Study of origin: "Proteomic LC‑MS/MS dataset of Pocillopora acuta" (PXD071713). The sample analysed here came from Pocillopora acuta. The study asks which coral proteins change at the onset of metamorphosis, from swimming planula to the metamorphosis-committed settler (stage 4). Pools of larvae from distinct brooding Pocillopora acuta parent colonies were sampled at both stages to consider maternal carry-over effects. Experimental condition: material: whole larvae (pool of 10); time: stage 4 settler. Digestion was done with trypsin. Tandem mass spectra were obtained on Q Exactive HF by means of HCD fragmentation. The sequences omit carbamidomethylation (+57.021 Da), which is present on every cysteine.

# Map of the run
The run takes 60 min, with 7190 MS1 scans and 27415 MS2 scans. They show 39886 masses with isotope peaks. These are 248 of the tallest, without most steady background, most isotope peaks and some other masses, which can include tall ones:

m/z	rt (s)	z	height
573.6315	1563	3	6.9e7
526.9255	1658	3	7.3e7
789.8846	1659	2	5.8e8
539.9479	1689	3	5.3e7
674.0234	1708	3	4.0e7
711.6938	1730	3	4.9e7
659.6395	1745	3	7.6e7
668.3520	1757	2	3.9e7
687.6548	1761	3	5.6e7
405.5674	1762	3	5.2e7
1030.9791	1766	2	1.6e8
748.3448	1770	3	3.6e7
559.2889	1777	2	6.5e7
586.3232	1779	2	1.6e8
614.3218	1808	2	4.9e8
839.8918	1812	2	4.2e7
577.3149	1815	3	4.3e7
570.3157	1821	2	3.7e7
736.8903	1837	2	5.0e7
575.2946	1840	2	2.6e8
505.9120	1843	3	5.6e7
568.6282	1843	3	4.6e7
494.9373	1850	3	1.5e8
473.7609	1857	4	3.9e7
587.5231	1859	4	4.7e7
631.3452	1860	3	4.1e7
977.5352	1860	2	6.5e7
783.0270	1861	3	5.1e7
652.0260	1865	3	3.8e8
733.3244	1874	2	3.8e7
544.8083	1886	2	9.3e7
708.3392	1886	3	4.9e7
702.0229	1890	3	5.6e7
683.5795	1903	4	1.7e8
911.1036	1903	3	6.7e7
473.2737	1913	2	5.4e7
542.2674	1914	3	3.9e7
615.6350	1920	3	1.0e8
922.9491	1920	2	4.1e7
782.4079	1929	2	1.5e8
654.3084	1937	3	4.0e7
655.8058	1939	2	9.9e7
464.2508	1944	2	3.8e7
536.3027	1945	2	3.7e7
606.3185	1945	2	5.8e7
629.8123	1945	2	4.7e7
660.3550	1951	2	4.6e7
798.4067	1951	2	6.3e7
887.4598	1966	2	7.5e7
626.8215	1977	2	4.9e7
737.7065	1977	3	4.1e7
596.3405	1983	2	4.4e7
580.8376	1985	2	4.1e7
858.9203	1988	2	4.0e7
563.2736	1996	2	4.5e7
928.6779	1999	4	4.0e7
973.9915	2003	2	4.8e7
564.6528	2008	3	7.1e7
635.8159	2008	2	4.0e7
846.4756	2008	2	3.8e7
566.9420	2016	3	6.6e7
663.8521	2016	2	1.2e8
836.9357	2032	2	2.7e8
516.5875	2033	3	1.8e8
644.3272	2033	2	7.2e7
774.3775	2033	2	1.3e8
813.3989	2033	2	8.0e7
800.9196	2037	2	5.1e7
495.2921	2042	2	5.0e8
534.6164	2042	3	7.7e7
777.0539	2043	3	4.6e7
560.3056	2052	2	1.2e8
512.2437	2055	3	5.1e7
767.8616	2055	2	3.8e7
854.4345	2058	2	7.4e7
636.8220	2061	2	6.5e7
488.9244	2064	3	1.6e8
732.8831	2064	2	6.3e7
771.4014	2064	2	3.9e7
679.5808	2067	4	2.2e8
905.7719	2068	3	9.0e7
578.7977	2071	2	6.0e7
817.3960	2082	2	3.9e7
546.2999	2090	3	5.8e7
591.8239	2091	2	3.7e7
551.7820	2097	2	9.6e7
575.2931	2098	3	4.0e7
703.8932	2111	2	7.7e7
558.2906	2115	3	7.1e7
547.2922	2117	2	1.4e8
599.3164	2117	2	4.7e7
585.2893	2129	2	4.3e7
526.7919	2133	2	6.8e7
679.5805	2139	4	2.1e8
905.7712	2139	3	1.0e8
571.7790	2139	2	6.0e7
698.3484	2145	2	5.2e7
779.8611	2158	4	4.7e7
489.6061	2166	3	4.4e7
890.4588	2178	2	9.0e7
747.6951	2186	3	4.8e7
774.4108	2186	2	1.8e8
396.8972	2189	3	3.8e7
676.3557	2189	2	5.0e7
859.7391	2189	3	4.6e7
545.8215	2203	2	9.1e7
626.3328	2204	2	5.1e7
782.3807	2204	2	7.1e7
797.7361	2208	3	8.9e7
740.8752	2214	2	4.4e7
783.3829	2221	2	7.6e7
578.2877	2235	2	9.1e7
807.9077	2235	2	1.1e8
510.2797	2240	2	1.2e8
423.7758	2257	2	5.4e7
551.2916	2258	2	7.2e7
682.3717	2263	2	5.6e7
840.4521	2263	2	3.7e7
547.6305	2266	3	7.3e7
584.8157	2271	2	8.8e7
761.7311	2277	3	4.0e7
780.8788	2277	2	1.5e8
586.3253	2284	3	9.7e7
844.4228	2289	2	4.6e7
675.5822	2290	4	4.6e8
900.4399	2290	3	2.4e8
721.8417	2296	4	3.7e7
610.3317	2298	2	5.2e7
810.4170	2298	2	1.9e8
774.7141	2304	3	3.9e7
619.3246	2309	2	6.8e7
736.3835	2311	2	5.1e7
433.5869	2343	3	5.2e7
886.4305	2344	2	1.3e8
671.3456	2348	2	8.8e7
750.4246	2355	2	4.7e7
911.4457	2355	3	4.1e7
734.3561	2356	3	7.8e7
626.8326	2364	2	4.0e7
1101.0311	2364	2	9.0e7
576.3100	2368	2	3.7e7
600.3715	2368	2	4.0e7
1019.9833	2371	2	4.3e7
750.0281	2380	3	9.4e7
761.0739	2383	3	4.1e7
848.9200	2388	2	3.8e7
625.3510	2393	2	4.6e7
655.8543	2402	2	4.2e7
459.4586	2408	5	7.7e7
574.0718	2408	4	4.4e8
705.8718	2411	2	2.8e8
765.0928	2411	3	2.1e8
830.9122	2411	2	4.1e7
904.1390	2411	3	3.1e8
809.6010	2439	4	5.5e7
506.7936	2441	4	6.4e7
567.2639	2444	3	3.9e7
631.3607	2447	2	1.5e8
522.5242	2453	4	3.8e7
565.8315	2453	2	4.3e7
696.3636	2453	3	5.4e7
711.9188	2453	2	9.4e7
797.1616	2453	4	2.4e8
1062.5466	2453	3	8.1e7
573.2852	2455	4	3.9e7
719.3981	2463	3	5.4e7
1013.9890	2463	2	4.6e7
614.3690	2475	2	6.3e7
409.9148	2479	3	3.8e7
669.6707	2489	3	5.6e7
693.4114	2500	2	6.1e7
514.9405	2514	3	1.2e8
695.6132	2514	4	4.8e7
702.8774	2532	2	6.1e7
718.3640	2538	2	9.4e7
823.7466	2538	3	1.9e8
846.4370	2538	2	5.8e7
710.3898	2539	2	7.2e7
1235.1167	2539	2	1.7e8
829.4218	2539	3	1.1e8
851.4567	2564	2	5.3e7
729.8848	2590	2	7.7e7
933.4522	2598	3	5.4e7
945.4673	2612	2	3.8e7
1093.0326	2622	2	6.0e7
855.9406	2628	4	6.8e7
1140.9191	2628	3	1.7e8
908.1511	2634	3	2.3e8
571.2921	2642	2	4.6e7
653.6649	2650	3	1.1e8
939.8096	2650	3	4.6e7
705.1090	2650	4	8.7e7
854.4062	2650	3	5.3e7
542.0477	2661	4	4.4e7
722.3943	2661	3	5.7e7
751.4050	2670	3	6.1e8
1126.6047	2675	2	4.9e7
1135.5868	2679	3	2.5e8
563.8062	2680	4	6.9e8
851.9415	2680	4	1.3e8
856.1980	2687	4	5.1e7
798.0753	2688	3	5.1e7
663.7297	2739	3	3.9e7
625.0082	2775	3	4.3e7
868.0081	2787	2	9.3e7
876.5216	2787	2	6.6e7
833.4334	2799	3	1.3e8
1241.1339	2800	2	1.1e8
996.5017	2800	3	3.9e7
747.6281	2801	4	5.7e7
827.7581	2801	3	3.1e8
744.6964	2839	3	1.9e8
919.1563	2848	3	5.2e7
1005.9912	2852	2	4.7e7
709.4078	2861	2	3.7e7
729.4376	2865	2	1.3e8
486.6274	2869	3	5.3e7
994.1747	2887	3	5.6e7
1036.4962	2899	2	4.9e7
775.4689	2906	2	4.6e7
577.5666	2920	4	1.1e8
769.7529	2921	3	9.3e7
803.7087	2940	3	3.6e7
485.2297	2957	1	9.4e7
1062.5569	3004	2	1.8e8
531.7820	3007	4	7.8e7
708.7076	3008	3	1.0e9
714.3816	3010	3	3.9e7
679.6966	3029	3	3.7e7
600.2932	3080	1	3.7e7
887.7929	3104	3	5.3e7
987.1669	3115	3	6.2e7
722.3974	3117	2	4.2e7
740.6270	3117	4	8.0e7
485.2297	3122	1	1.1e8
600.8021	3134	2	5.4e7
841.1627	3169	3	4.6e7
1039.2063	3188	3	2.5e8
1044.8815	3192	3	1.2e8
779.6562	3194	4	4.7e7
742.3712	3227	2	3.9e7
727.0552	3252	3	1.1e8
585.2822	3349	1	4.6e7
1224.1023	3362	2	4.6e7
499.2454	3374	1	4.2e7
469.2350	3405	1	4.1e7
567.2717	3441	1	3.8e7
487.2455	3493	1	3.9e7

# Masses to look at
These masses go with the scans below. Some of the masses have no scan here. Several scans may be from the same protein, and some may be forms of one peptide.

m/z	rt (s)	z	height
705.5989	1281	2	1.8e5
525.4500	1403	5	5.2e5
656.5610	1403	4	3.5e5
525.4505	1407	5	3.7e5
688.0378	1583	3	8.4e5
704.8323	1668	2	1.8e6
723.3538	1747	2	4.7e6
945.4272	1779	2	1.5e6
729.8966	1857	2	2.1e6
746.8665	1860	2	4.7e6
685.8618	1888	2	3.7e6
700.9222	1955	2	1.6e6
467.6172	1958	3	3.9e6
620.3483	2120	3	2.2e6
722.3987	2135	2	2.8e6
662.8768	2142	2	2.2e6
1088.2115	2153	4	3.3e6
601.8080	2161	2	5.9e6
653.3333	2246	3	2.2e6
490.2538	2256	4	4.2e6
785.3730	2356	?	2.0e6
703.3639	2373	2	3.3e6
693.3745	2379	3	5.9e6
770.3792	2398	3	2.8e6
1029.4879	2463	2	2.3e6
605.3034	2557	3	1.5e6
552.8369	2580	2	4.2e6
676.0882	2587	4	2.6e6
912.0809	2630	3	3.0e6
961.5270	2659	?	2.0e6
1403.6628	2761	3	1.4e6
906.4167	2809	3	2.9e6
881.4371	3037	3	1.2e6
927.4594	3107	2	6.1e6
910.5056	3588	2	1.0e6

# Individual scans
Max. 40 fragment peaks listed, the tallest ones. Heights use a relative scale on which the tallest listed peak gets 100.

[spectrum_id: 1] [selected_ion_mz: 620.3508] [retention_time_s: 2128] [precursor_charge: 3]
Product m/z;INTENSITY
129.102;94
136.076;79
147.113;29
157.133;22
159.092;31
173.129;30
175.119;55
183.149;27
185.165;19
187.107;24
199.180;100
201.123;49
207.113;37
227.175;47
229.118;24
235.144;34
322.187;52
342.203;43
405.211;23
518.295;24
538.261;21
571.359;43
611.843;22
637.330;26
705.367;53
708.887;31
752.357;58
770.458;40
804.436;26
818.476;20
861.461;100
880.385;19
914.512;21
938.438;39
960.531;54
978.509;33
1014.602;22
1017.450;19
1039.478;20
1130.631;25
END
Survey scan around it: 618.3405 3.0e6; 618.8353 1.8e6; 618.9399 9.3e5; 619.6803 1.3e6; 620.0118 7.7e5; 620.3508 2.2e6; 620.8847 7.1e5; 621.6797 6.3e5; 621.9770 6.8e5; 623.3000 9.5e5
Possible peptides:
- ILDVGAGTGLVGVELCKR picked at isotope +2 - very high, 99%
Fragment annotation:
175.119	y1 +R
705.367	y5
804.436	y6 +V
861.461	y7 +G
960.531	y8 +V
1130.631	y10 +GL
708.887	y14²⁺
227.175	b2 +IL
342.203	b3 +D
199.180	a2

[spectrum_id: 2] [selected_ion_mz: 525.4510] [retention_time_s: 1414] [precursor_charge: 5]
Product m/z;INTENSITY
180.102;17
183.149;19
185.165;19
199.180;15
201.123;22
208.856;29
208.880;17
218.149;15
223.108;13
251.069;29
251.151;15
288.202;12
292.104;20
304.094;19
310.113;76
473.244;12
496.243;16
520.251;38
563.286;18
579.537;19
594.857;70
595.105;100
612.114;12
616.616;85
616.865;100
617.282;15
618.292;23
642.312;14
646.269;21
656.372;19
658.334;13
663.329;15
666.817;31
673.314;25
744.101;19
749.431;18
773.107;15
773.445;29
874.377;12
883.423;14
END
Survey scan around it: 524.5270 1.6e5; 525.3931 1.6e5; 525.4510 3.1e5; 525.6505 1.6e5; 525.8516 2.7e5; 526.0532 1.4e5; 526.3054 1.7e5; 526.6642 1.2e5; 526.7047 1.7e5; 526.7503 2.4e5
Possible peptides:
- HGDPLKVEDVNKFDQM(+15.99)HYYGSK - high, 90%
Fragment annotation:
617.282	y5
646.269	y10²⁺
874.377	y14²⁺
310.113	b3 +HGD
520.251	b5 +PL
496.243	b9²⁺
292.104	b3-H2O
658.334	b12-NH3²⁺

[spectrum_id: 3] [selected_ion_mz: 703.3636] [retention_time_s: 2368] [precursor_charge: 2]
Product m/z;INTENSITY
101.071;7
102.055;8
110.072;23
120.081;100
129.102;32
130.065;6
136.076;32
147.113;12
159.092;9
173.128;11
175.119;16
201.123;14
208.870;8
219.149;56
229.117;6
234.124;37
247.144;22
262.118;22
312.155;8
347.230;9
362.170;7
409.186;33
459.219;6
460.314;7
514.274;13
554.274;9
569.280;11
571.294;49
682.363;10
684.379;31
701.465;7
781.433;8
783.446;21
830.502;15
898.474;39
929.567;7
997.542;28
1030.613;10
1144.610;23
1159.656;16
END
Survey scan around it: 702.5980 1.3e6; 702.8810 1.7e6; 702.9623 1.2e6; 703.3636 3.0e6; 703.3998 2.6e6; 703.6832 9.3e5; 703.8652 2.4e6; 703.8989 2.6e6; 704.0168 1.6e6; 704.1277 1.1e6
Possible peptides:
- NFFVDVLGPNQR - very high, 99%
Fragment annotation:
175.119	y1 +R
514.274	y4 +PNQ
571.294	y5 +G
684.379	y6 +L
783.446	y7 +V
898.474	y8 +D
997.542	y9 +V
1144.610	y10 +F
262.118	b2 +NF
409.186	b3 +F
234.124	a2
219.149	internal FV-CO
247.144	internal FV
362.170	internal FVD
101.071	Imm-Q
120.081	Imm-F

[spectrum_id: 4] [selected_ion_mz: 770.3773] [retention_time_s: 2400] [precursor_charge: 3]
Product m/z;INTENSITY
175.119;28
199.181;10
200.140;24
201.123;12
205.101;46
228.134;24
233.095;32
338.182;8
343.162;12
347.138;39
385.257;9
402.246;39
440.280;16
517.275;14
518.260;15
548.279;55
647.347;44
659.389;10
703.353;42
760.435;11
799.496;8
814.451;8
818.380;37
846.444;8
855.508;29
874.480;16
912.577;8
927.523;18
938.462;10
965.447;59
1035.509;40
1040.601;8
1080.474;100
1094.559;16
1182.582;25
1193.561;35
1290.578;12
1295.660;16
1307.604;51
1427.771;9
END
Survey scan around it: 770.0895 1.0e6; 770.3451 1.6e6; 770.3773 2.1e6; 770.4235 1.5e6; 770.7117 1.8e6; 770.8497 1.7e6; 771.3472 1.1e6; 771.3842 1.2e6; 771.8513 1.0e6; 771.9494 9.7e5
Possible peptides:
- GTGNVEDDLIIFPDDIEYKR - high, 90%
Fragment annotation:
175.119	y1 +R
938.462	y7
1035.509	y8 +P
518.260	y8²⁺
1182.582	y9 +F
1295.660	y10 +I
Another precursor seems to contribute: TMNLDFDWDGAVR (2+, m/z 770.35): b2 233.095, b3 347.138, y4 402.246, y5 517.275, y6 703.353, y7 818.380, y8 965.447, y9 1080.474, y10 1193.561, y11 1307.604

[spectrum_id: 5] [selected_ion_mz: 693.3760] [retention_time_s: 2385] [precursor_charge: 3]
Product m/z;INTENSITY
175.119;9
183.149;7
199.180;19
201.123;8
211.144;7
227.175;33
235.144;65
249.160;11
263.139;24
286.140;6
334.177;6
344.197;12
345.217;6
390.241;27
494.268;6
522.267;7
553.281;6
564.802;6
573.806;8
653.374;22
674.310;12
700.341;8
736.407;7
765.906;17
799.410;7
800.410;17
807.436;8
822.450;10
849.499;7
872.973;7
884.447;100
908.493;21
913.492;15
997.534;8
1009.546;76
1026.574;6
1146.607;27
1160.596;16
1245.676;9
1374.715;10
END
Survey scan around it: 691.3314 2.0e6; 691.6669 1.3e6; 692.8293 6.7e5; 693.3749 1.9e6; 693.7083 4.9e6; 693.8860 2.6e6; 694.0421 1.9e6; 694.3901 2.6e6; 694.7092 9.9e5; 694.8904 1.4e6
Possible peptides:
- YVATLGVEVHPLVFYTNR - very high, 99%
Fragment annotation:
175.119	y1 +R
700.341	y5
799.410	y6 +V
1009.546	y8 +PL
1146.607	y9 +H
573.806	y9²⁺
1245.676	y10 +V
1374.715	y11 +E
765.906	y13²⁺ +GV
822.450	y14²⁺ +L
872.973	y15²⁺ +T
908.493	y16²⁺ +A
263.139	b2 +YV
334.177	b3 +A
564.802	y9-H2O²⁺
235.144	a2
183.149	internal PL-CO
211.144	internal PL
286.140	internal GVE

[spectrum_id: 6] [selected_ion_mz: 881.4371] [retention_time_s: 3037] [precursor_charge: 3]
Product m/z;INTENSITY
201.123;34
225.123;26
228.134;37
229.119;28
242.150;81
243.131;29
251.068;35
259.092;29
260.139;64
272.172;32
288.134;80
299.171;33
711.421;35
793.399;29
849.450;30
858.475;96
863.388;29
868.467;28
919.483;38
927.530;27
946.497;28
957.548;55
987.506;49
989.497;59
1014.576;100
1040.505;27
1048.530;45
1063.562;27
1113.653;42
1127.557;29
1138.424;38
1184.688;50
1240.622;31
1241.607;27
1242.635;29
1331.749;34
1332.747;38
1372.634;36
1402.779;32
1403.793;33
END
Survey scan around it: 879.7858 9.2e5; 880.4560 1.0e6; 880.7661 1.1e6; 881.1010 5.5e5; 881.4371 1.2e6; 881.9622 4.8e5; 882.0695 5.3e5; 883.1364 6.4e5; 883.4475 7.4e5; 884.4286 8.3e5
Possible peptides:
- IQLDDDCYDVAFAVGVFTLNHVK picked at isotope +3 - high, 90%
Fragment annotation:
711.421	y6
858.475	y7 +F
957.548	y8 +V
1014.576	y9 +G
1113.653	y10 +V
1184.688	y11 +A
1331.749	y12 +F
1402.779	y13 +A
242.150	b2 +IQ
1138.424	b9
225.123	b2-NH3
228.134	internal AVG
1332.747	y12 iso1
1403.793	y13 iso1

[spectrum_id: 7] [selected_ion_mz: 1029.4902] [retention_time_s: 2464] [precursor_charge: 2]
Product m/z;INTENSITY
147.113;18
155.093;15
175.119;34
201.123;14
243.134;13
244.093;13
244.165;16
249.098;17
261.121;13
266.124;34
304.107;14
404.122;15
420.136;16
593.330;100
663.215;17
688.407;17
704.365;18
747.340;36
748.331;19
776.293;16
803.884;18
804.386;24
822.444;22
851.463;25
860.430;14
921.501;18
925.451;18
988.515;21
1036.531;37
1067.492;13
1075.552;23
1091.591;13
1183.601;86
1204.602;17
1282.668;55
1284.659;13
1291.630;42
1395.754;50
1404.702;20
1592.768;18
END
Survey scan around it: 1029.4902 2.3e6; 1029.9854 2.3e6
Possible peptides:
- GADCCVLVFDVTQPTTFK - very high, 99%
Fragment annotation:
147.113	y1 +K
593.330	y5
822.444	y7 +TQ
921.501	y8 +V
1036.531	y9 +D
1183.601	y10 +F
1282.668	y11 +V
1395.754	y12 +L
244.093	b3 +GAD
404.122	b4 +C
663.215	b6 +CV
704.365	y6-NH3
201.123	internal VT
420.136	internal CCV

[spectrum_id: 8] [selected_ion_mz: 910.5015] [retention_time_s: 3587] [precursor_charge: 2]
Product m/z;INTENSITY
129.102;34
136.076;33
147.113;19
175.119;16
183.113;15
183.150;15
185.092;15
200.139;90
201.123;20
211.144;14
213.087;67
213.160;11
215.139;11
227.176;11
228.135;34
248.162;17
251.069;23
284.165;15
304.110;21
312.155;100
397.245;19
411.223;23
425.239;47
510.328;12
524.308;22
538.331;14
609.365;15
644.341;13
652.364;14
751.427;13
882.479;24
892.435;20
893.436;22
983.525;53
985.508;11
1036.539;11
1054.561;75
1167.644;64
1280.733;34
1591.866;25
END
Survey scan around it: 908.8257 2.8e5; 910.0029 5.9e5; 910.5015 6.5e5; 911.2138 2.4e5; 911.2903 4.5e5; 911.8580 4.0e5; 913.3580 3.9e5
Possible peptides:
- NLPDVLLATMNILYTK picked at isotope +1 - very high, 99%
Fragment annotation:
147.113	y1 +K
248.162	y2 +T
411.223	y3 +Y
524.308	y4 +L
751.427	y6 +NI
882.479	y7 +M
983.525	y8 +T
1054.561	y9 +A
1167.644	y10 +L
1280.733	y11 +L
1591.866	y14 +PDV
228.135	b2 +NL
652.364	b6
129.102	y1-H2O
1036.539	y9-H2O
200.139	a2
183.150	internal LP-CO
185.092	internal PD-CO
211.144	internal LP
213.087	internal PD
213.160	internal VL
227.176	internal LL
312.155	internal PDV
425.239	internal LPDV
609.365	internal PDVLLA
136.076	Imm-Y

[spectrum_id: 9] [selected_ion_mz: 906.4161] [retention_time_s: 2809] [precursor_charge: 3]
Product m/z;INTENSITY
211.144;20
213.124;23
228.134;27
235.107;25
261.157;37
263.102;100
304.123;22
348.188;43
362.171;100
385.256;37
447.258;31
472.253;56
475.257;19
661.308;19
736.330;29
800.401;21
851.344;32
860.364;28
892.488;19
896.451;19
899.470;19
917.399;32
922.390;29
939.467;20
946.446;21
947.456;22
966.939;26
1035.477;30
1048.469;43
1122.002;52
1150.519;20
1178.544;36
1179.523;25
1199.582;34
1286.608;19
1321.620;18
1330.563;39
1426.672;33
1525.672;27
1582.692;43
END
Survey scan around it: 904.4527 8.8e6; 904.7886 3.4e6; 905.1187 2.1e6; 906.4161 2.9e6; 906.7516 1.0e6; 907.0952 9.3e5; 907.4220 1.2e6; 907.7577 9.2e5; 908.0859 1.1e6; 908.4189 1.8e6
Possible peptides:
- FDVIFYVGGHGPMFDLADCEVSNK - very high, 99%
Fragment annotation:
261.157	y2 +NK
348.188	y3 +S
447.258	y4 +V
736.330	y6 +CE
922.390	y8 +AD
1035.477	y9 +L
1150.519	y10 +D
1525.672	y13 +PMF
1582.692	y14 +G
917.399	y17²⁺ +GGH
966.939	y18²⁺ +V
1048.469	y19²⁺ +Y
1122.002	y20²⁺ +F
1178.544	y21²⁺ +I
263.102	b2 +FD
362.171	b3 +V
475.257	b4 +I
235.107	a2

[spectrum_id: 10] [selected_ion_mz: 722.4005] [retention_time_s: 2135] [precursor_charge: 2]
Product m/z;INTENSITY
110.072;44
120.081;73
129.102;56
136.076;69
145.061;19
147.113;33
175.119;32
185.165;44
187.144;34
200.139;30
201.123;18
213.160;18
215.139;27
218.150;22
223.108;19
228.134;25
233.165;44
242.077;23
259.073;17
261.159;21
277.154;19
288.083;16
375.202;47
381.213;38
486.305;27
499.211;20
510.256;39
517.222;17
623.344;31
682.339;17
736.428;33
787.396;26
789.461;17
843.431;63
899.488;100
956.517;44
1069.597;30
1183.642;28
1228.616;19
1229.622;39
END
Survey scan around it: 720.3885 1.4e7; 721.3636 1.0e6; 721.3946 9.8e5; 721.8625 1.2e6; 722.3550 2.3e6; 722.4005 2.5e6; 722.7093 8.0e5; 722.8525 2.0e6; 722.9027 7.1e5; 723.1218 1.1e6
Possible peptides:
- FLNLNFWHKPK - low, 50%
Fragment annotation:
147.113	y1 +K
956.517	y7
1069.597	y8 +L
1183.642	y9 +N
261.159	b2 +FL
375.202	b3 +N
129.102	y1-H2O
233.165	a2
110.072	Imm-H
120.081	Imm-F
Another precursor seems to contribute: GSDDGIYLIEYAK (2+, m/z 722.35): b2 145.061, y2 218.150, y3 381.213, y4 510.256, y5 623.344, y6 736.428, y7 899.488

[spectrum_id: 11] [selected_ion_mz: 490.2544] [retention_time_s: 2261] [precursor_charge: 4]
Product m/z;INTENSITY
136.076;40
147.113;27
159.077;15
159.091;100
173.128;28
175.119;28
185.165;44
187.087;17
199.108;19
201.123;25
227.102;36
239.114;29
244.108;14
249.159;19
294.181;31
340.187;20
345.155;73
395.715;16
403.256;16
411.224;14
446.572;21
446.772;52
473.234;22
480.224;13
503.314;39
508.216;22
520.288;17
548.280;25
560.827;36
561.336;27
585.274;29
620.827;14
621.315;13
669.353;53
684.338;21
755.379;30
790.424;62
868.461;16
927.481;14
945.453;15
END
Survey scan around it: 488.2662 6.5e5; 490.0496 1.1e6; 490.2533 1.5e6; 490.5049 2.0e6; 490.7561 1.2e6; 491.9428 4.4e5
Possible peptides:
- TGWYLPELAHPYHVFK - very high, 99%
Fragment annotation:
147.113	y1 +K
294.181	y2 +F
790.424	y6
395.715	y6²⁺
927.481	y7 +H
620.827	y10²⁺ +ELA
669.353	y11²⁺ +P
446.572	y11³⁺
159.077	b2 +TG
345.155	b3 +W
508.216	b4 +Y
480.224	a4
199.108	internal PE-CO
227.102	internal PE
244.108	internal GW
340.187	internal LPE
411.224	internal PELA
548.280	internal PELAH
136.076	Imm-Y
159.091	Imm-W

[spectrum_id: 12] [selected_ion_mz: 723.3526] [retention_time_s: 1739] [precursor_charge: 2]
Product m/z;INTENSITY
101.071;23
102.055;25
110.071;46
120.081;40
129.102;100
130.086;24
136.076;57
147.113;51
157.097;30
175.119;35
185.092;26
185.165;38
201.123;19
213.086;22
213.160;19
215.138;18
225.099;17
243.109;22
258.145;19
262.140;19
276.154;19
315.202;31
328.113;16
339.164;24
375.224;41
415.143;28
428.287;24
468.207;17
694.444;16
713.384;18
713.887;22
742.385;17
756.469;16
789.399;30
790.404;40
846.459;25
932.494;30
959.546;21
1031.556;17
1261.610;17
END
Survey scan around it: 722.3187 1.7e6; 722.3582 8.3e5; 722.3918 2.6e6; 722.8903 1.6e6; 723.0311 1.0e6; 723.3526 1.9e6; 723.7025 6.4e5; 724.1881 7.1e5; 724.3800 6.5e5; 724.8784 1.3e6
Possible peptides:
- SPDDVEESIVLDK - very high, 99%
Fragment annotation:
147.113	y1 +K
262.140	y2 +D
375.224	y3 +L
932.494	y8
1031.556	y9 +V
1261.610	y11 +DD
185.092	b2 +SP
415.143	b4 +DD
129.102	y1-H2O
130.086	y1-NH3
157.097	a2
328.113	internal PDD
102.055	Imm-E

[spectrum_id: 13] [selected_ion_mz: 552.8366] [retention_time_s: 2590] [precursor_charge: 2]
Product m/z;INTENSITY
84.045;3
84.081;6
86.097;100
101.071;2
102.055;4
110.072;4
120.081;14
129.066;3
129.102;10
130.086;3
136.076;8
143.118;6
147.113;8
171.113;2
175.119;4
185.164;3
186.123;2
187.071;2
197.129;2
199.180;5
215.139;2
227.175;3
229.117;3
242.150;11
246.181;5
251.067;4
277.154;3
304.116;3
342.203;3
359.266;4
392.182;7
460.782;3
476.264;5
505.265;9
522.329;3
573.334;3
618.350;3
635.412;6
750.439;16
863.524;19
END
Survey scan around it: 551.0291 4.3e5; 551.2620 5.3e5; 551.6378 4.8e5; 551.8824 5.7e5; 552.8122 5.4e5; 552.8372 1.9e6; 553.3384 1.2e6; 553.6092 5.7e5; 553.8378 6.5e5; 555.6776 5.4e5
Possible peptides:
- AGILDLYLVK - very high, 99%
Fragment annotation:
147.113	y1 +K
246.181	y2 +V
359.266	y3 +L
522.329	y4 +Y
635.412	y5 +L
750.439	y6 +D
863.524	y7 +L
129.066	b2 +AG
242.150	b3 +I
129.102	y1-H2O
130.086	y1-NH3
101.071	a2
143.118	internal GI-CO
171.113	internal GI
199.180	internal IL-CO
227.175	internal IL
229.117	internal LD
277.154	internal LY
342.203	internal ILD
392.182	internal DLY
505.265	internal LDLY
84.081	Imm-K-NH3
86.097	Imm-L/I
136.076	Imm-Y

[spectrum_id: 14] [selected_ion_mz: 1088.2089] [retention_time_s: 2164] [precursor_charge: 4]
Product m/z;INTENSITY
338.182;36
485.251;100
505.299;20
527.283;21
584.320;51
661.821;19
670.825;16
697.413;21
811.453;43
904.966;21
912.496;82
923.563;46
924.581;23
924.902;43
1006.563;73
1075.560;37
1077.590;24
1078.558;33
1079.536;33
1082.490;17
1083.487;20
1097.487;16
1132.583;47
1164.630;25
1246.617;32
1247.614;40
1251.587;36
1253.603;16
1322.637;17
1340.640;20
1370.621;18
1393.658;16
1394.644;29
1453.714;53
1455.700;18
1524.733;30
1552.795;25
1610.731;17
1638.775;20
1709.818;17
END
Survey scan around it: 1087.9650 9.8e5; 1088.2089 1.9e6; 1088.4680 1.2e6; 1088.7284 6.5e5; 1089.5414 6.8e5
Possible peptides: unknown

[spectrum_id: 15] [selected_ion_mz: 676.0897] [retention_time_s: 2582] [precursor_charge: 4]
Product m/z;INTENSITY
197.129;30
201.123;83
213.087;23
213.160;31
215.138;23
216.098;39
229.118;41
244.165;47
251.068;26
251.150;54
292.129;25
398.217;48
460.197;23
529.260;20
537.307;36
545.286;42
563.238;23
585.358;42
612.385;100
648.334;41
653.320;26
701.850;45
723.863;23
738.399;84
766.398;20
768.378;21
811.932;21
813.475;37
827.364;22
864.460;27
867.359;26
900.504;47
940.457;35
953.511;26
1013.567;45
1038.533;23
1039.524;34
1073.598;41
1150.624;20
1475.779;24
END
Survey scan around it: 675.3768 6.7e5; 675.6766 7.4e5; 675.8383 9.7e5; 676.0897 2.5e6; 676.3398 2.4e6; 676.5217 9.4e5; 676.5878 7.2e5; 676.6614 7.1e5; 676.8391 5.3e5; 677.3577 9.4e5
Possible peptides:
- GSQYQIGENTFPDLHSIIDFYKK picked at isotope +1 - low, 55%
Fragment annotation:
1013.567	y8
1150.624	y9 +H
1475.779	y12 +PDL
738.399	y12²⁺
811.932	y13²⁺ +F

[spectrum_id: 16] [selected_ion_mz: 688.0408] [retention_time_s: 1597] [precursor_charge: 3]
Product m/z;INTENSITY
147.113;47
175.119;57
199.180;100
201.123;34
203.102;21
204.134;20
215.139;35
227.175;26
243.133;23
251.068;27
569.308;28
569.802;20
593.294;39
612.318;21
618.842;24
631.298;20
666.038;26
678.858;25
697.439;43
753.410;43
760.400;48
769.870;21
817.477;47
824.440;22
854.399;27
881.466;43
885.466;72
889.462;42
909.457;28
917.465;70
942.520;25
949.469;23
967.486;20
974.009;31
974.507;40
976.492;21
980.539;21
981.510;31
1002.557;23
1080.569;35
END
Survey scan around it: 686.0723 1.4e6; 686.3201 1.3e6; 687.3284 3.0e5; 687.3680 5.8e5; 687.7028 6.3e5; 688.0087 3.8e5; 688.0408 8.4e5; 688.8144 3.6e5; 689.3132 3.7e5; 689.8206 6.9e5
Possible peptides:
- ILGSGLHSSEVVQGM(+15.99)VFKR picked at isotope +2 - high, 90%
Fragment annotation:
175.119	y1 +R
753.410	y6
881.466	y7 +Q
980.539	y8 +V
760.400	y13²⁺
917.465	y17²⁺
974.009	y18²⁺ +L
227.175	b2 +IL
981.510	b10
1080.569	b11 +V
885.466	y17-CH4SO²⁺
199.180	a2
666.038	prec-CH4SO³⁺
974.507	y18²⁺ iso1

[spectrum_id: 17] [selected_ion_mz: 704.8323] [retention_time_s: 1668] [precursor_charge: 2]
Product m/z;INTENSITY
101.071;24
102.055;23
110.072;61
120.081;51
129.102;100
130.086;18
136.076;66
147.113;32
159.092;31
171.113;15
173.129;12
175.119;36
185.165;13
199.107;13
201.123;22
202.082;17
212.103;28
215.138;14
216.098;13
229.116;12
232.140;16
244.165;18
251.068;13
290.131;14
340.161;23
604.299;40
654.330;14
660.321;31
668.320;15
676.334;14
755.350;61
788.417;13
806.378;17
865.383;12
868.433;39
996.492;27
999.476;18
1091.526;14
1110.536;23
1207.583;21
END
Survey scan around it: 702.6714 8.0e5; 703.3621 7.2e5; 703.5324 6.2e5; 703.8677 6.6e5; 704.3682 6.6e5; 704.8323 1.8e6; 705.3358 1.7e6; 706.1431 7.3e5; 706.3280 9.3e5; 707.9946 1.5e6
Possible peptides:
- SNPNQLSCYLGR - very high, 99%
Fragment annotation:
175.119	y1 +R
232.140	y2 +G
668.320	y5 +CYL
755.350	y6 +S
868.433	y7 +L
996.492	y8 +Q
1110.536	y9 +N
1207.583	y10 +P
604.299	y10²⁺
202.082	b2 +SN
340.161	internal PNQ
101.071	Imm-Q
136.076	Imm-Y

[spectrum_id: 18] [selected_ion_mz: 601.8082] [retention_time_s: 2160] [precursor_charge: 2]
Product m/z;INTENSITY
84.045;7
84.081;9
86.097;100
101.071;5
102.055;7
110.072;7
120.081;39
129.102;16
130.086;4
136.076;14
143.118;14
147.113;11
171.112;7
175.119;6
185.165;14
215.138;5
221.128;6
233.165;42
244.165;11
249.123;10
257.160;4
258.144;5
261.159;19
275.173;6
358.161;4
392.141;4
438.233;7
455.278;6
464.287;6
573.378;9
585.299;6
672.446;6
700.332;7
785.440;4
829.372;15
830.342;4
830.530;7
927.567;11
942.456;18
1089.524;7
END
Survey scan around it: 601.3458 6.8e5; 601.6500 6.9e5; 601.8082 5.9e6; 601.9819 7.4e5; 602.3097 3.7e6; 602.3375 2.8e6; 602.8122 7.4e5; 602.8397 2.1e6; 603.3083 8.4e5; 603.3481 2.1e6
Possible peptides:
- IFIEDFYQK - very high, 99%
Fragment annotation:
147.113	y1 +K
275.173	y2 +Q
438.233	y3 +Y
585.299	y4 +F
700.332	y5 +D
829.372	y6 +E
942.456	y7 +I
1089.524	y8 +F
261.159	b2 +IF
129.102	y1-H2O
130.086	y1-NH3
257.160	y2-H2O
258.144	y2-NH3
233.165	a2
358.161	internal IED
392.141	internal EDF
84.045	Imm-E-H2O
84.081	Imm-K-NH3
86.097	Imm-L/I
101.071	Imm-Q
102.055	Imm-E
120.081	Imm-F
136.076	Imm-Y

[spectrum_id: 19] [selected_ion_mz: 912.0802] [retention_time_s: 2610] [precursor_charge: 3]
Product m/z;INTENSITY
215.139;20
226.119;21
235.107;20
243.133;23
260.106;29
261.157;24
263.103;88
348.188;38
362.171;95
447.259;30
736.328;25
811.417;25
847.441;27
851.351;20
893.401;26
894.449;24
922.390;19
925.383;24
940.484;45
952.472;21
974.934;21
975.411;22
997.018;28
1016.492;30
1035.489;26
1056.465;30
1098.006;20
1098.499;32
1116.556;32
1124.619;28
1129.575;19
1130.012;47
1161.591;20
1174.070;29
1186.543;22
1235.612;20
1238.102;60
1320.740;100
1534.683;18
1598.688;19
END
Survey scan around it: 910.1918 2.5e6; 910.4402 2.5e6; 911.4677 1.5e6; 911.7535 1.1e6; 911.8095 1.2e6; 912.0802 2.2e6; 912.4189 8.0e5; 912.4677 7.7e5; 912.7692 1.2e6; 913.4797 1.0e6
Possible peptides:
- FDVIFYVGGHGPM(+15.99)FDLADCEVSNK picked at isotope +1 - high, 95%
Fragment annotation:
261.157	y2 +NK
348.188	y3 +S
447.259	y4 +V
736.328	y6 +CE
851.351	y7 +D
922.390	y8 +A
1035.489	y9 +L
1598.688	y14
925.383	y17²⁺ +GGH
974.934	y18²⁺ +V
1056.465	y19²⁺ +Y
1130.012	y20²⁺ +F
1186.543	y21²⁺ +I
263.103	b2 +FD
362.171	b3 +V
1534.683	y14-CH4SO
893.401	y17-CH4SO²⁺
1098.006	y20-CH4SO²⁺
235.107	a2
1098.499	y20-CH4SO²⁺ iso1

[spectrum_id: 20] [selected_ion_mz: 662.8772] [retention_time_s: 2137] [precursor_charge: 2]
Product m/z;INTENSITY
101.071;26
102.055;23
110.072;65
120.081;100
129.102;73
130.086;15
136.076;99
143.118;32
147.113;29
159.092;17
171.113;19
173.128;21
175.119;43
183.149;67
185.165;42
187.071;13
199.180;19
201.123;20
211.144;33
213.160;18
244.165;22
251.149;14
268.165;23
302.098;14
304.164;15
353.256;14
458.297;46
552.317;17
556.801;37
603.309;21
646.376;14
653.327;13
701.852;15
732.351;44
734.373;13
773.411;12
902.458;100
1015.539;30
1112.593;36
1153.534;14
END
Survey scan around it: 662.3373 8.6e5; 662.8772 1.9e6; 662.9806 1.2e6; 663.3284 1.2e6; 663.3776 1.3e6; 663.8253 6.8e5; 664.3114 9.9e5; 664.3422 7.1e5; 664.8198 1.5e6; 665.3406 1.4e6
Possible peptides:
- LVPLGIEAVEER - very high, 99%
Fragment annotation:
175.119	y1 +R
304.164	y2 +E
603.309	y5 +AVE
732.351	y6 +E
902.458	y8 +GI
1015.539	y9 +L
1112.593	y10 +P
556.801	y10²⁺
213.160	b2 +LV
185.165	a2
268.165	internal PLG
102.055	Imm-E

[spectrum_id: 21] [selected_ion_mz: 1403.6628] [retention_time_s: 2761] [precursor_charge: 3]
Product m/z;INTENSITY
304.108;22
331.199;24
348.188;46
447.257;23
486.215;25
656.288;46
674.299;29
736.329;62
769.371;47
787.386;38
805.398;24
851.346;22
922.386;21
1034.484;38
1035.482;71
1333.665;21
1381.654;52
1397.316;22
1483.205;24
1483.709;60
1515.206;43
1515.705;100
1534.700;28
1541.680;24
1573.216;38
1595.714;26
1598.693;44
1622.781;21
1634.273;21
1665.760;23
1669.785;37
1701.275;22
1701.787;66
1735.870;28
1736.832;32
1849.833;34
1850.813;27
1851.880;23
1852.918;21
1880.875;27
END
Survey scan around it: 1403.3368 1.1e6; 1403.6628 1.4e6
Possible peptides:
- ATETTSTIASVDPAKFDVIFYVGGHGPM(+15.99)FDLADCEVSNK picked at isotope +3 - high, 85%
- ATETTSTIASVDPAKFDVIFYVGGHGP(+15.99)MFDLADCEVSNK picked at isotope +3 - very low, 5%
Fragment annotation, taking the likeliest candidate:
348.188	y3 +SNK
447.257	y4 +V
736.329	y6 +CE
851.346	y7 +D
922.386	y8 +A
1035.482	y9 +L
1541.680	y13
1598.693	y14 +G
1515.206	y27²⁺
1665.760	y30²⁺ +SVD
1701.275	y31²⁺ +A
1851.880	y34²⁺ +STI
805.398	b8
1735.870	b17
1483.205	y27-CH4SO²⁺
486.215	b5-H2O
674.299	b7-H2O
787.386	b8-H2O
1634.273	b31-NH3²⁺
1669.785	b32-NH3²⁺
1483.709	y27-CH4SO²⁺ iso1
1515.705	y27²⁺ iso1
1701.787	y31²⁺ iso1

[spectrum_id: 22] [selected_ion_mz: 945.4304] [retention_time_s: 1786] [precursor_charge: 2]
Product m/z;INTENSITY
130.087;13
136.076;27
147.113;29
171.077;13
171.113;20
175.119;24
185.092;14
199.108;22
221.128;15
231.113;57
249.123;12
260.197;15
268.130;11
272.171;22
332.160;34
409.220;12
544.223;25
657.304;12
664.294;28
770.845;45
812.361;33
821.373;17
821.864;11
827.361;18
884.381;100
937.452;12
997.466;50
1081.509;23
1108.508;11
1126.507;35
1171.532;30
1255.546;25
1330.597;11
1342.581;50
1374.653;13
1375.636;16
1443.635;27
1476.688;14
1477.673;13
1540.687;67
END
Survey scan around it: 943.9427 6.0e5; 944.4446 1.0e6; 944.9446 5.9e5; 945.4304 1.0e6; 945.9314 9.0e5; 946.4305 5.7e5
Possible peptides:
- FTTPTSEEIGYCDEIK - very high, 99%
Fragment annotation:
147.113	y1 +K
260.197	y2 +I
664.294	y5 +CDE
827.361	y6 +Y
884.381	y7 +G
997.466	y8 +I
1126.507	y9 +E
1255.546	y10 +E
1342.581	y11 +S
1443.635	y12 +T
1540.687	y13 +P
770.845	y13²⁺
821.373	y14²⁺ +T
249.123	b2 +FT
130.087	y1-NH3
1108.508	y9-H2O
812.361	y14-H2O²⁺
231.113	b2-H2O
332.160	b3-H2O
221.128	a2
171.113	internal IG
199.108	internal TP
544.223	internal PTSEE
657.304	internal PTSEEI
136.076	Imm-Y

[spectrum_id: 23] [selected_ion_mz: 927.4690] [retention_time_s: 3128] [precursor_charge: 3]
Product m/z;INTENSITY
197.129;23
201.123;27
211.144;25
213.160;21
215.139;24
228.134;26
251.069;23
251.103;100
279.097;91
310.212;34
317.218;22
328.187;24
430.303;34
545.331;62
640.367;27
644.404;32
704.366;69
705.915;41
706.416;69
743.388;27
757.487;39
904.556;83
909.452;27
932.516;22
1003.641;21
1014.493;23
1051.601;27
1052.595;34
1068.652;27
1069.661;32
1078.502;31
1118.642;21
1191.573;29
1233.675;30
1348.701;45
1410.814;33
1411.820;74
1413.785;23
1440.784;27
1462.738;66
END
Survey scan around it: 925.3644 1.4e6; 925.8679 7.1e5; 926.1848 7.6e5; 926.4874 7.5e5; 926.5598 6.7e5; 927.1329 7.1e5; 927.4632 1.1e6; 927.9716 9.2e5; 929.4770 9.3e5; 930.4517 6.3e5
Possible peptides: no reliable match

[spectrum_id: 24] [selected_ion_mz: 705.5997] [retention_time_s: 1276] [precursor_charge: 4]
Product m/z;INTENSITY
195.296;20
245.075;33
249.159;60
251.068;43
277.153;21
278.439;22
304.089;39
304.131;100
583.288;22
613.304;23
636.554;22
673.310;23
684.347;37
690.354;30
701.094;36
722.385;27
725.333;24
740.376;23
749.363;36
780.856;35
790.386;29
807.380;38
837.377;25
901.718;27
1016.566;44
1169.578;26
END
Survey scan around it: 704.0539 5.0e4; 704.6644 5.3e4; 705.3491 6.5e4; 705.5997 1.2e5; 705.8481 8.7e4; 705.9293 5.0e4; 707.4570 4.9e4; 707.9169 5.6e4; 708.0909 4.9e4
Possible peptides:
- LYAAHQAGDKNAGFDNESGGAAIKDAVK picked at isotope +1 - low, 50%
- LYAAHQAGDKN(+0.98)AGFDNESGGAAIKDAVK - very low, 5%
Fragment annotation, taking the likeliest candidate:
1016.566	y11
277.153	b2 +LY
684.347	b6
1169.578	b11
837.377	b16²⁺
249.159	a2
701.094	prec-NH3⁴⁺

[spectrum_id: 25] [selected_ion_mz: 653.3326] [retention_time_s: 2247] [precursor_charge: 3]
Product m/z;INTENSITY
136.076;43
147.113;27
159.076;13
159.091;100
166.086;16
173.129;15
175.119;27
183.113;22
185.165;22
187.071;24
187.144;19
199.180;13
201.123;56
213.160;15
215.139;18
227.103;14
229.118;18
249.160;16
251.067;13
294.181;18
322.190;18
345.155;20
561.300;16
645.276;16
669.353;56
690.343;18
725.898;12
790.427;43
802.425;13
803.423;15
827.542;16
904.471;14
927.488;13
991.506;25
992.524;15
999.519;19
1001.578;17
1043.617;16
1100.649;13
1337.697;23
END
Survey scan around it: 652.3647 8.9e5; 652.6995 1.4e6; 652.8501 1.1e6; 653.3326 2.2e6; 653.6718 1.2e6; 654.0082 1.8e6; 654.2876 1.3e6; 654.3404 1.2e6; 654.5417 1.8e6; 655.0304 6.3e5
Same neutral mass as scan 11, in a different charge state and at about the same time. Shared peaks include that scan's b2, b3, y1, y2, y6, y7 and y11²⁺.
Possible peptides:
- TGWYLPELAHPYHVFK - high, 90%
Fragment annotation:
147.113	y1 +K
294.181	y2 +F
790.427	y6
927.488	y7 +H
1337.697	y11
669.353	y11²⁺
725.898	y12²⁺ +L
159.076	b2 +TG
345.155	b3 +W
227.103	internal PE
322.190	internal LAH
136.076	Imm-Y
159.091	Imm-W

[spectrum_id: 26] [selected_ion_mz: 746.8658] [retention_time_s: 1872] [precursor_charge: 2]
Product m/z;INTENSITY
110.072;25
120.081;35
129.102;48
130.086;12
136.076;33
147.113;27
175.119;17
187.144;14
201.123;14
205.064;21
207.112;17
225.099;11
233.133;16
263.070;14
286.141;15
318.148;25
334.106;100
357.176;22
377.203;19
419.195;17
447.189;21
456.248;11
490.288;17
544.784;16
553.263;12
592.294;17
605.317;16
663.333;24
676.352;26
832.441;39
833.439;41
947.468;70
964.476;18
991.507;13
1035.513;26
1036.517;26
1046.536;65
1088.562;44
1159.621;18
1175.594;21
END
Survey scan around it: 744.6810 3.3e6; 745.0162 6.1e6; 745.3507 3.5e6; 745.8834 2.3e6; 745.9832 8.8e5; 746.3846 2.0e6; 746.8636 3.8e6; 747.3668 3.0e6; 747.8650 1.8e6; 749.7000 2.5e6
Possible peptides:
- M(+15.99)GLSPPEVIGGYEK - high, 90%
Fragment annotation:
147.113	y1 +K
553.263	y5
991.507	y9
1088.562	y10 +P
544.784	y10²⁺
1175.594	y11 +S
205.064	b2 +M(+15.99)G
318.148	b3 +L
129.102	y1-H2O
130.086	y1-NH3
1036.517	b11-H2O
136.076	Imm-Y

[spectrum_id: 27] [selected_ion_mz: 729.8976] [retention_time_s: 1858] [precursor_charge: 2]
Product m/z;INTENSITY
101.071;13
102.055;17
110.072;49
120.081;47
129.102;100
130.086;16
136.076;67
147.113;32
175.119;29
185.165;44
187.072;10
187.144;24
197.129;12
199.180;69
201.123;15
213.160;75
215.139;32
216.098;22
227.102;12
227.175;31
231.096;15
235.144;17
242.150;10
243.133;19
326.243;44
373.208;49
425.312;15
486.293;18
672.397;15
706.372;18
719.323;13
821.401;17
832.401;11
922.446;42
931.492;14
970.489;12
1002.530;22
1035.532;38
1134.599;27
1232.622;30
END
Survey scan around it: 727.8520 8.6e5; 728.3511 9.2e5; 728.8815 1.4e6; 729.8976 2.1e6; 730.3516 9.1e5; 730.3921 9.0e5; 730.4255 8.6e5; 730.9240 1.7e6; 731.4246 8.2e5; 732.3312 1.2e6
Possible peptides:
- IITEACVSVLPEK - very high, 99%
Fragment annotation:
147.113	y1 +K
373.208	y3 +PE
486.293	y4 +L
672.397	y6 +SV
931.492	y8 +CV
1002.530	y9 +A
1232.622	y11 +TE
227.175	b2 +II
129.102	y1-H2O
130.086	y1-NH3
199.180	a2
102.055	Imm-E
Another precursor seems to contribute: VLIVITDGAQTTTK (2+, m/z 730.42): b2 213.160, b3 326.243, b4 425.312, y7 706.372, y8 821.401, y9 922.446, y10 1035.532, y11 1134.599

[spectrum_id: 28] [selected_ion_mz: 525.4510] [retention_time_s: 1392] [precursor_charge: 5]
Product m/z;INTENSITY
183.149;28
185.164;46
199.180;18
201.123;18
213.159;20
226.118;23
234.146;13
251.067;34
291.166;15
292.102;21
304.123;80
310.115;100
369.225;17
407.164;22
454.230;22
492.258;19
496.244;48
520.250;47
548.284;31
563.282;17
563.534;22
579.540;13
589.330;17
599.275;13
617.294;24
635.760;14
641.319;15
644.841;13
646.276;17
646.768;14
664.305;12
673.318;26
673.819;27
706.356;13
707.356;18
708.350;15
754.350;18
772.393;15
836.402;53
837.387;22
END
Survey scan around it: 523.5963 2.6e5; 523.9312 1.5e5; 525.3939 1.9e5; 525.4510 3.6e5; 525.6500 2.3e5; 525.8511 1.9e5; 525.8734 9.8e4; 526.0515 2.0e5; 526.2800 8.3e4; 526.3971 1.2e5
Same precursor as scan 2 and at about the same time. Shared peaks include that scan's b3, b5, b9²⁺, y5 and y10²⁺.
Possible peptides:
- HGDPLKVEDVNKFDQM(+15.99)HYYGSK - high, 90%
Fragment annotation:
234.146	y2 +SK
291.166	y3 +G
454.230	y4 +Y
617.294	y5 +Y
754.350	y6 +H
646.276	y10²⁺
310.115	b3 +HGD
407.164	b4 +P
520.250	b5 +L
496.244	b9²⁺
599.275	y5-H2O
837.387	y7-CH4SO
292.102	b3-H2O
492.258	a5

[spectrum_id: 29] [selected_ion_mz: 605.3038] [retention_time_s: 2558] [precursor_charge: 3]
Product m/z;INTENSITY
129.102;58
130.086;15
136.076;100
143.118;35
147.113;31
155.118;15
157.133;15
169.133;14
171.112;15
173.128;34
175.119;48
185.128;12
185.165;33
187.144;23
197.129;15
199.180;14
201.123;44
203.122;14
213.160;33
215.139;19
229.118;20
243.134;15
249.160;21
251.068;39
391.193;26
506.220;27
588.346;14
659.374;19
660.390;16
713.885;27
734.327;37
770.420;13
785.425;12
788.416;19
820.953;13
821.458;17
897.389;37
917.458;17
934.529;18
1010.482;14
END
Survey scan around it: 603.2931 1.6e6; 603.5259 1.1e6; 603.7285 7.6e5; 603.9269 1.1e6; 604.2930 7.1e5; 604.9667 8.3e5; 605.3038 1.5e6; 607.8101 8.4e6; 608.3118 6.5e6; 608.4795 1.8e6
Possible peptides:
- VLMPGTGFLYEVDTDR picked at isotope +1 - high, 90%
Fragment annotation:
175.119	y1 +R
391.193	y3 +TD
506.220	y4 +D
734.327	y6 +EV
897.389	y7 +Y
1010.482	y8 +L
213.160	b2 +VL
185.165	a2
136.076	Imm-Y

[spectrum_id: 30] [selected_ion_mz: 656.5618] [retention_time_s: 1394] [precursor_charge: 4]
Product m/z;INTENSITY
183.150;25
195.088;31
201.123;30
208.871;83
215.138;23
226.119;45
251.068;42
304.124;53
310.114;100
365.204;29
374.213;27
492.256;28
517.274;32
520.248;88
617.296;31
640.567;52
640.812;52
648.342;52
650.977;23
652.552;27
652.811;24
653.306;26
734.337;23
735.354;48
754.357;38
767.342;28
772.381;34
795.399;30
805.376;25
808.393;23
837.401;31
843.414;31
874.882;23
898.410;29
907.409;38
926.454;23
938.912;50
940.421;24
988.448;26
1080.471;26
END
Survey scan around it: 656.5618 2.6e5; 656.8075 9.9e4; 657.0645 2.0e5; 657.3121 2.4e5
Same neutral mass as scan 2, in a different charge state and at about the same time. Recurring here: scan 2's b3, b5 and y5.
Possible peptides:
- HGDPLKVEDVNKFDQM(+15.99)HYYGSK - high, 90%
Fragment annotation:
617.296	y5
754.357	y6 +H
767.342	y12²⁺
938.912	y15²⁺ +EDV
988.448	y16²⁺ +V
195.088	b2 +HG
310.114	b3 +D
520.248	b5 +PL
648.342	b6 +K
374.213	b7²⁺ +V
1080.471	y9-CH4SO
365.204	b7-H2O²⁺
926.454	b16-H2O²⁺
492.256	a5
640.567	prec-CH4SO⁴⁺

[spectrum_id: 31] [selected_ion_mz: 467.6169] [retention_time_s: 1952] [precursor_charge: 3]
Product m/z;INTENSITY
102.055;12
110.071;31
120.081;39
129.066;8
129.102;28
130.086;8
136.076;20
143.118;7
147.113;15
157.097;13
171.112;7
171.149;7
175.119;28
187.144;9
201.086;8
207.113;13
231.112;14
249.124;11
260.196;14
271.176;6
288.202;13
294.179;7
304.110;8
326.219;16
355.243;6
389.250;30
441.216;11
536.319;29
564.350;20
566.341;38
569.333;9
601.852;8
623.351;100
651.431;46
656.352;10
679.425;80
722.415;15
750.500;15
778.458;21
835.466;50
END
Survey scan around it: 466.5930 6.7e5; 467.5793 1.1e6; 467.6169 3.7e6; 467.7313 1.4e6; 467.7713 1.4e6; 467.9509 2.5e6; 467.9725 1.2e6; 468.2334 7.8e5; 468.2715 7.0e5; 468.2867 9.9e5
Possible peptides:
- VVRPGGLVSFTIR - very high, 99%
Fragment annotation:
175.119	y1 +R
288.202	y2 +I
389.250	y3 +T
536.319	y4 +F
623.351	y5 +S
722.415	y6 +V
601.852	y11²⁺
355.243	b3 +VVR
566.341	b6 +PGG
679.425	b7 +L
271.176	y2-NH3
171.149	a2
651.431	a7
143.118	internal GL-CO
171.112	internal GL
231.112	internal FT-H2O
249.124	internal FT
120.081	Imm-F

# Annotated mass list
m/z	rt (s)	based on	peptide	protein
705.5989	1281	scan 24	LYAAHQAGDKNAGFDNESGGAAIKDAVK picked at isotope +1 (uncertain)	T-complex protein 1 subunit theta (A0A3M6TE72), if the peptide is right
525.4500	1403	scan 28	HGDPLKVEDVNKFDQM(+15.99)HYYGSK	Methyltransferase domain-containing protein (A0A3M6TCH8)
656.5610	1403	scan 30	HGDPLKVEDVNKFDQM(+15.99)HYYGSK	Methyltransferase domain-containing protein (A0A3M6TCH8)
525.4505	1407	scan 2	HGDPLKVEDVNKFDQM(+15.99)HYYGSK	Methyltransferase domain-containing protein (A0A3M6TCH8)
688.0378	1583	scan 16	ILGSGLHSSEVVQGM(+15.99)VFKR picked at isotope +2	T-complex protein 1 subunit theta (A0A3M6TE72)
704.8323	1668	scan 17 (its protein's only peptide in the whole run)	SNPNQLSCYLGR	Crk-like protein (A0A3M6UF66) (rests on one peptide)
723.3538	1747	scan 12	SPDDVEESIVLDK	Coactosin-like protein (A0AAU9X8C8)
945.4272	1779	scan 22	FTTPTSEEIGYCDEIK	T-complex protein 1 subunit theta (A0A3M6TE72)
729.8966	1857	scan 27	IITEACVSVLPEK	a variant or close relative of T-complex protein 1 subunit theta (A0A3M6TE72)
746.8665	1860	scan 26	M(+15.99)GLSPPEVIGGYEK	T-complex protein 1 subunit theta (A0A3M6TE72)
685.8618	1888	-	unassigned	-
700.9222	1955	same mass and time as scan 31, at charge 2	VVRPGGLVSFTIR	Methyltransferase type 11 domain-containing protein (A0A3M6V0F3)
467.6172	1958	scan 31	VVRPGGLVSFTIR	Methyltransferase type 11 domain-containing protein (A0A3M6V0F3)
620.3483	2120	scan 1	ILDVGAGTGLVGVELCKR picked at isotope +2	Methyltransferase type 11 domain-containing protein (A0A3M6V0F3)
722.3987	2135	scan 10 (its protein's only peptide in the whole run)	FLNLNFWHKPK (only a guess)	Reverse transcriptase domain-containing protein (A0AAU9XL46), if the peptide is right (rests on one peptide)
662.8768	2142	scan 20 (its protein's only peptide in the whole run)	LVPLGIEAVEER	Nuclear pore protein (A0A3M6TMV5) (rests on one peptide)
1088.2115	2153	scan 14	unassigned	-
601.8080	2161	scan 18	IFIEDFYQK	Methyltransferase domain-containing protein (A0A3M6TCH8)
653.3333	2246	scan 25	TGWYLPELAHPYHVFK	DJ-1/PfpI domain-containing protein (A0AAU9WCP5)
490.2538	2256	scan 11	TGWYLPELAHPYHVFK	DJ-1/PfpI domain-containing protein (A0AAU9WCP5)
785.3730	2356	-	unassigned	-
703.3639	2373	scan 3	NFFVDVLGPNQR	Methyltransferase type 11 domain-containing protein (A0A3M6V0F3)
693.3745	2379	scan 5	YVATLGVEVHPLVFYTNR	GTP-binding nuclear protein (A0A3M6T8V8)
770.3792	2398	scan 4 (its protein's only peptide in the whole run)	GTGNVEDDLIIFPDDIEYKR	Uncharacterized protein (A0A3M6TGA2) (rests on one peptide)
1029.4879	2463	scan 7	GADCCVLVFDVTQPTTFK	Ras-related protein Rab-7a (A0A3M6US59)
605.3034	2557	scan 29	VLMPGTGFLYEVDTDR picked at isotope +1	VWFA domain-containing protein (A0A3M6ULB2)
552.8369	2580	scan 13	AGILDLYLVK	T-complex protein 1 subunit theta (A0A3M6TE72)
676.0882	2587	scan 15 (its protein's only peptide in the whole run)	GSQYQIGENTFPDLHSIIDFYKK picked at isotope +1 (uncertain)	Crk-like protein (A0A3M6UF66), if the peptide is right (rests on one peptide)
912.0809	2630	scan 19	FDVIFYVGGHGPM(+15.99)FDLADCEVSNK picked at isotope +1	DJ-1/PfpI domain-containing protein (A0AAU9WCP5)
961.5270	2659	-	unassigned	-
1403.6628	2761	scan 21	ATETTSTIASVDPAKFDVIFYVGGHGPM(+15.99)FDLADCEVSNK picked at isotope +3 (site uncertain)	DJ-1/PfpI domain-containing protein (A0AAU9WCP5)
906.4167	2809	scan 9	FDVIFYVGGHGPMFDLADCEVSNK	DJ-1/PfpI domain-containing protein (A0AAU9WCP5)
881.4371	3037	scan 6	IQLDDDCYDVAFAVGVFTLNHVK picked at isotope +3	Methyltransferase type 11 domain-containing protein (A0A3M6V0F3)
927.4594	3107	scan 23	unassigned	-
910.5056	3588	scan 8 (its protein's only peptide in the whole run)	NLPDVLLATMNILYTK picked at isotope +1	Nuclear pore protein (A0A3M6TMV5) (rests on one peptide)

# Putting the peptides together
- Scans 1, 3, 6 and 31: 4 peptides of Methyltransferase type 11 domain-containing protein (pdam_00013051, A0A3M6V0F3, Pocillopora damicornis). These scans cover residues 63-80, 106-140 and 151-163 of its 214 residues.
- Scans 2, 18, 28 and 30: 2 peptides of Methyltransferase domain-containing protein (pdam_00020526, A0A3M6TCH8, Pocillopora damicornis). These scans cover residues 32-53 and 167-175 of its 282 residues.
- Scans 8 and 20: 2 peptides of Nuclear pore protein (pdam_00011867, A0A3M6TMV5, Pocillopora damicornis). These scans cover residues 658-669 and 683-698 of its 779 residues.
- Scans 9, 11, 19, 21 and 25: 3 peptides of DJ-1/PfpI domain-containing protein (PMEA_00004279, A0AAU9WCP5, Pocillopora meandrina). These scans cover residues 51-66 and 109-147 of its 258 residues.
- Scans 13, 16, 22, 26 and 27: 5 peptides of T-complex protein 1 subunit theta (pdam_00003977, A0A3M6TE72, Pocillopora damicornis) or of its close relatives. Scan 24 may belong here too.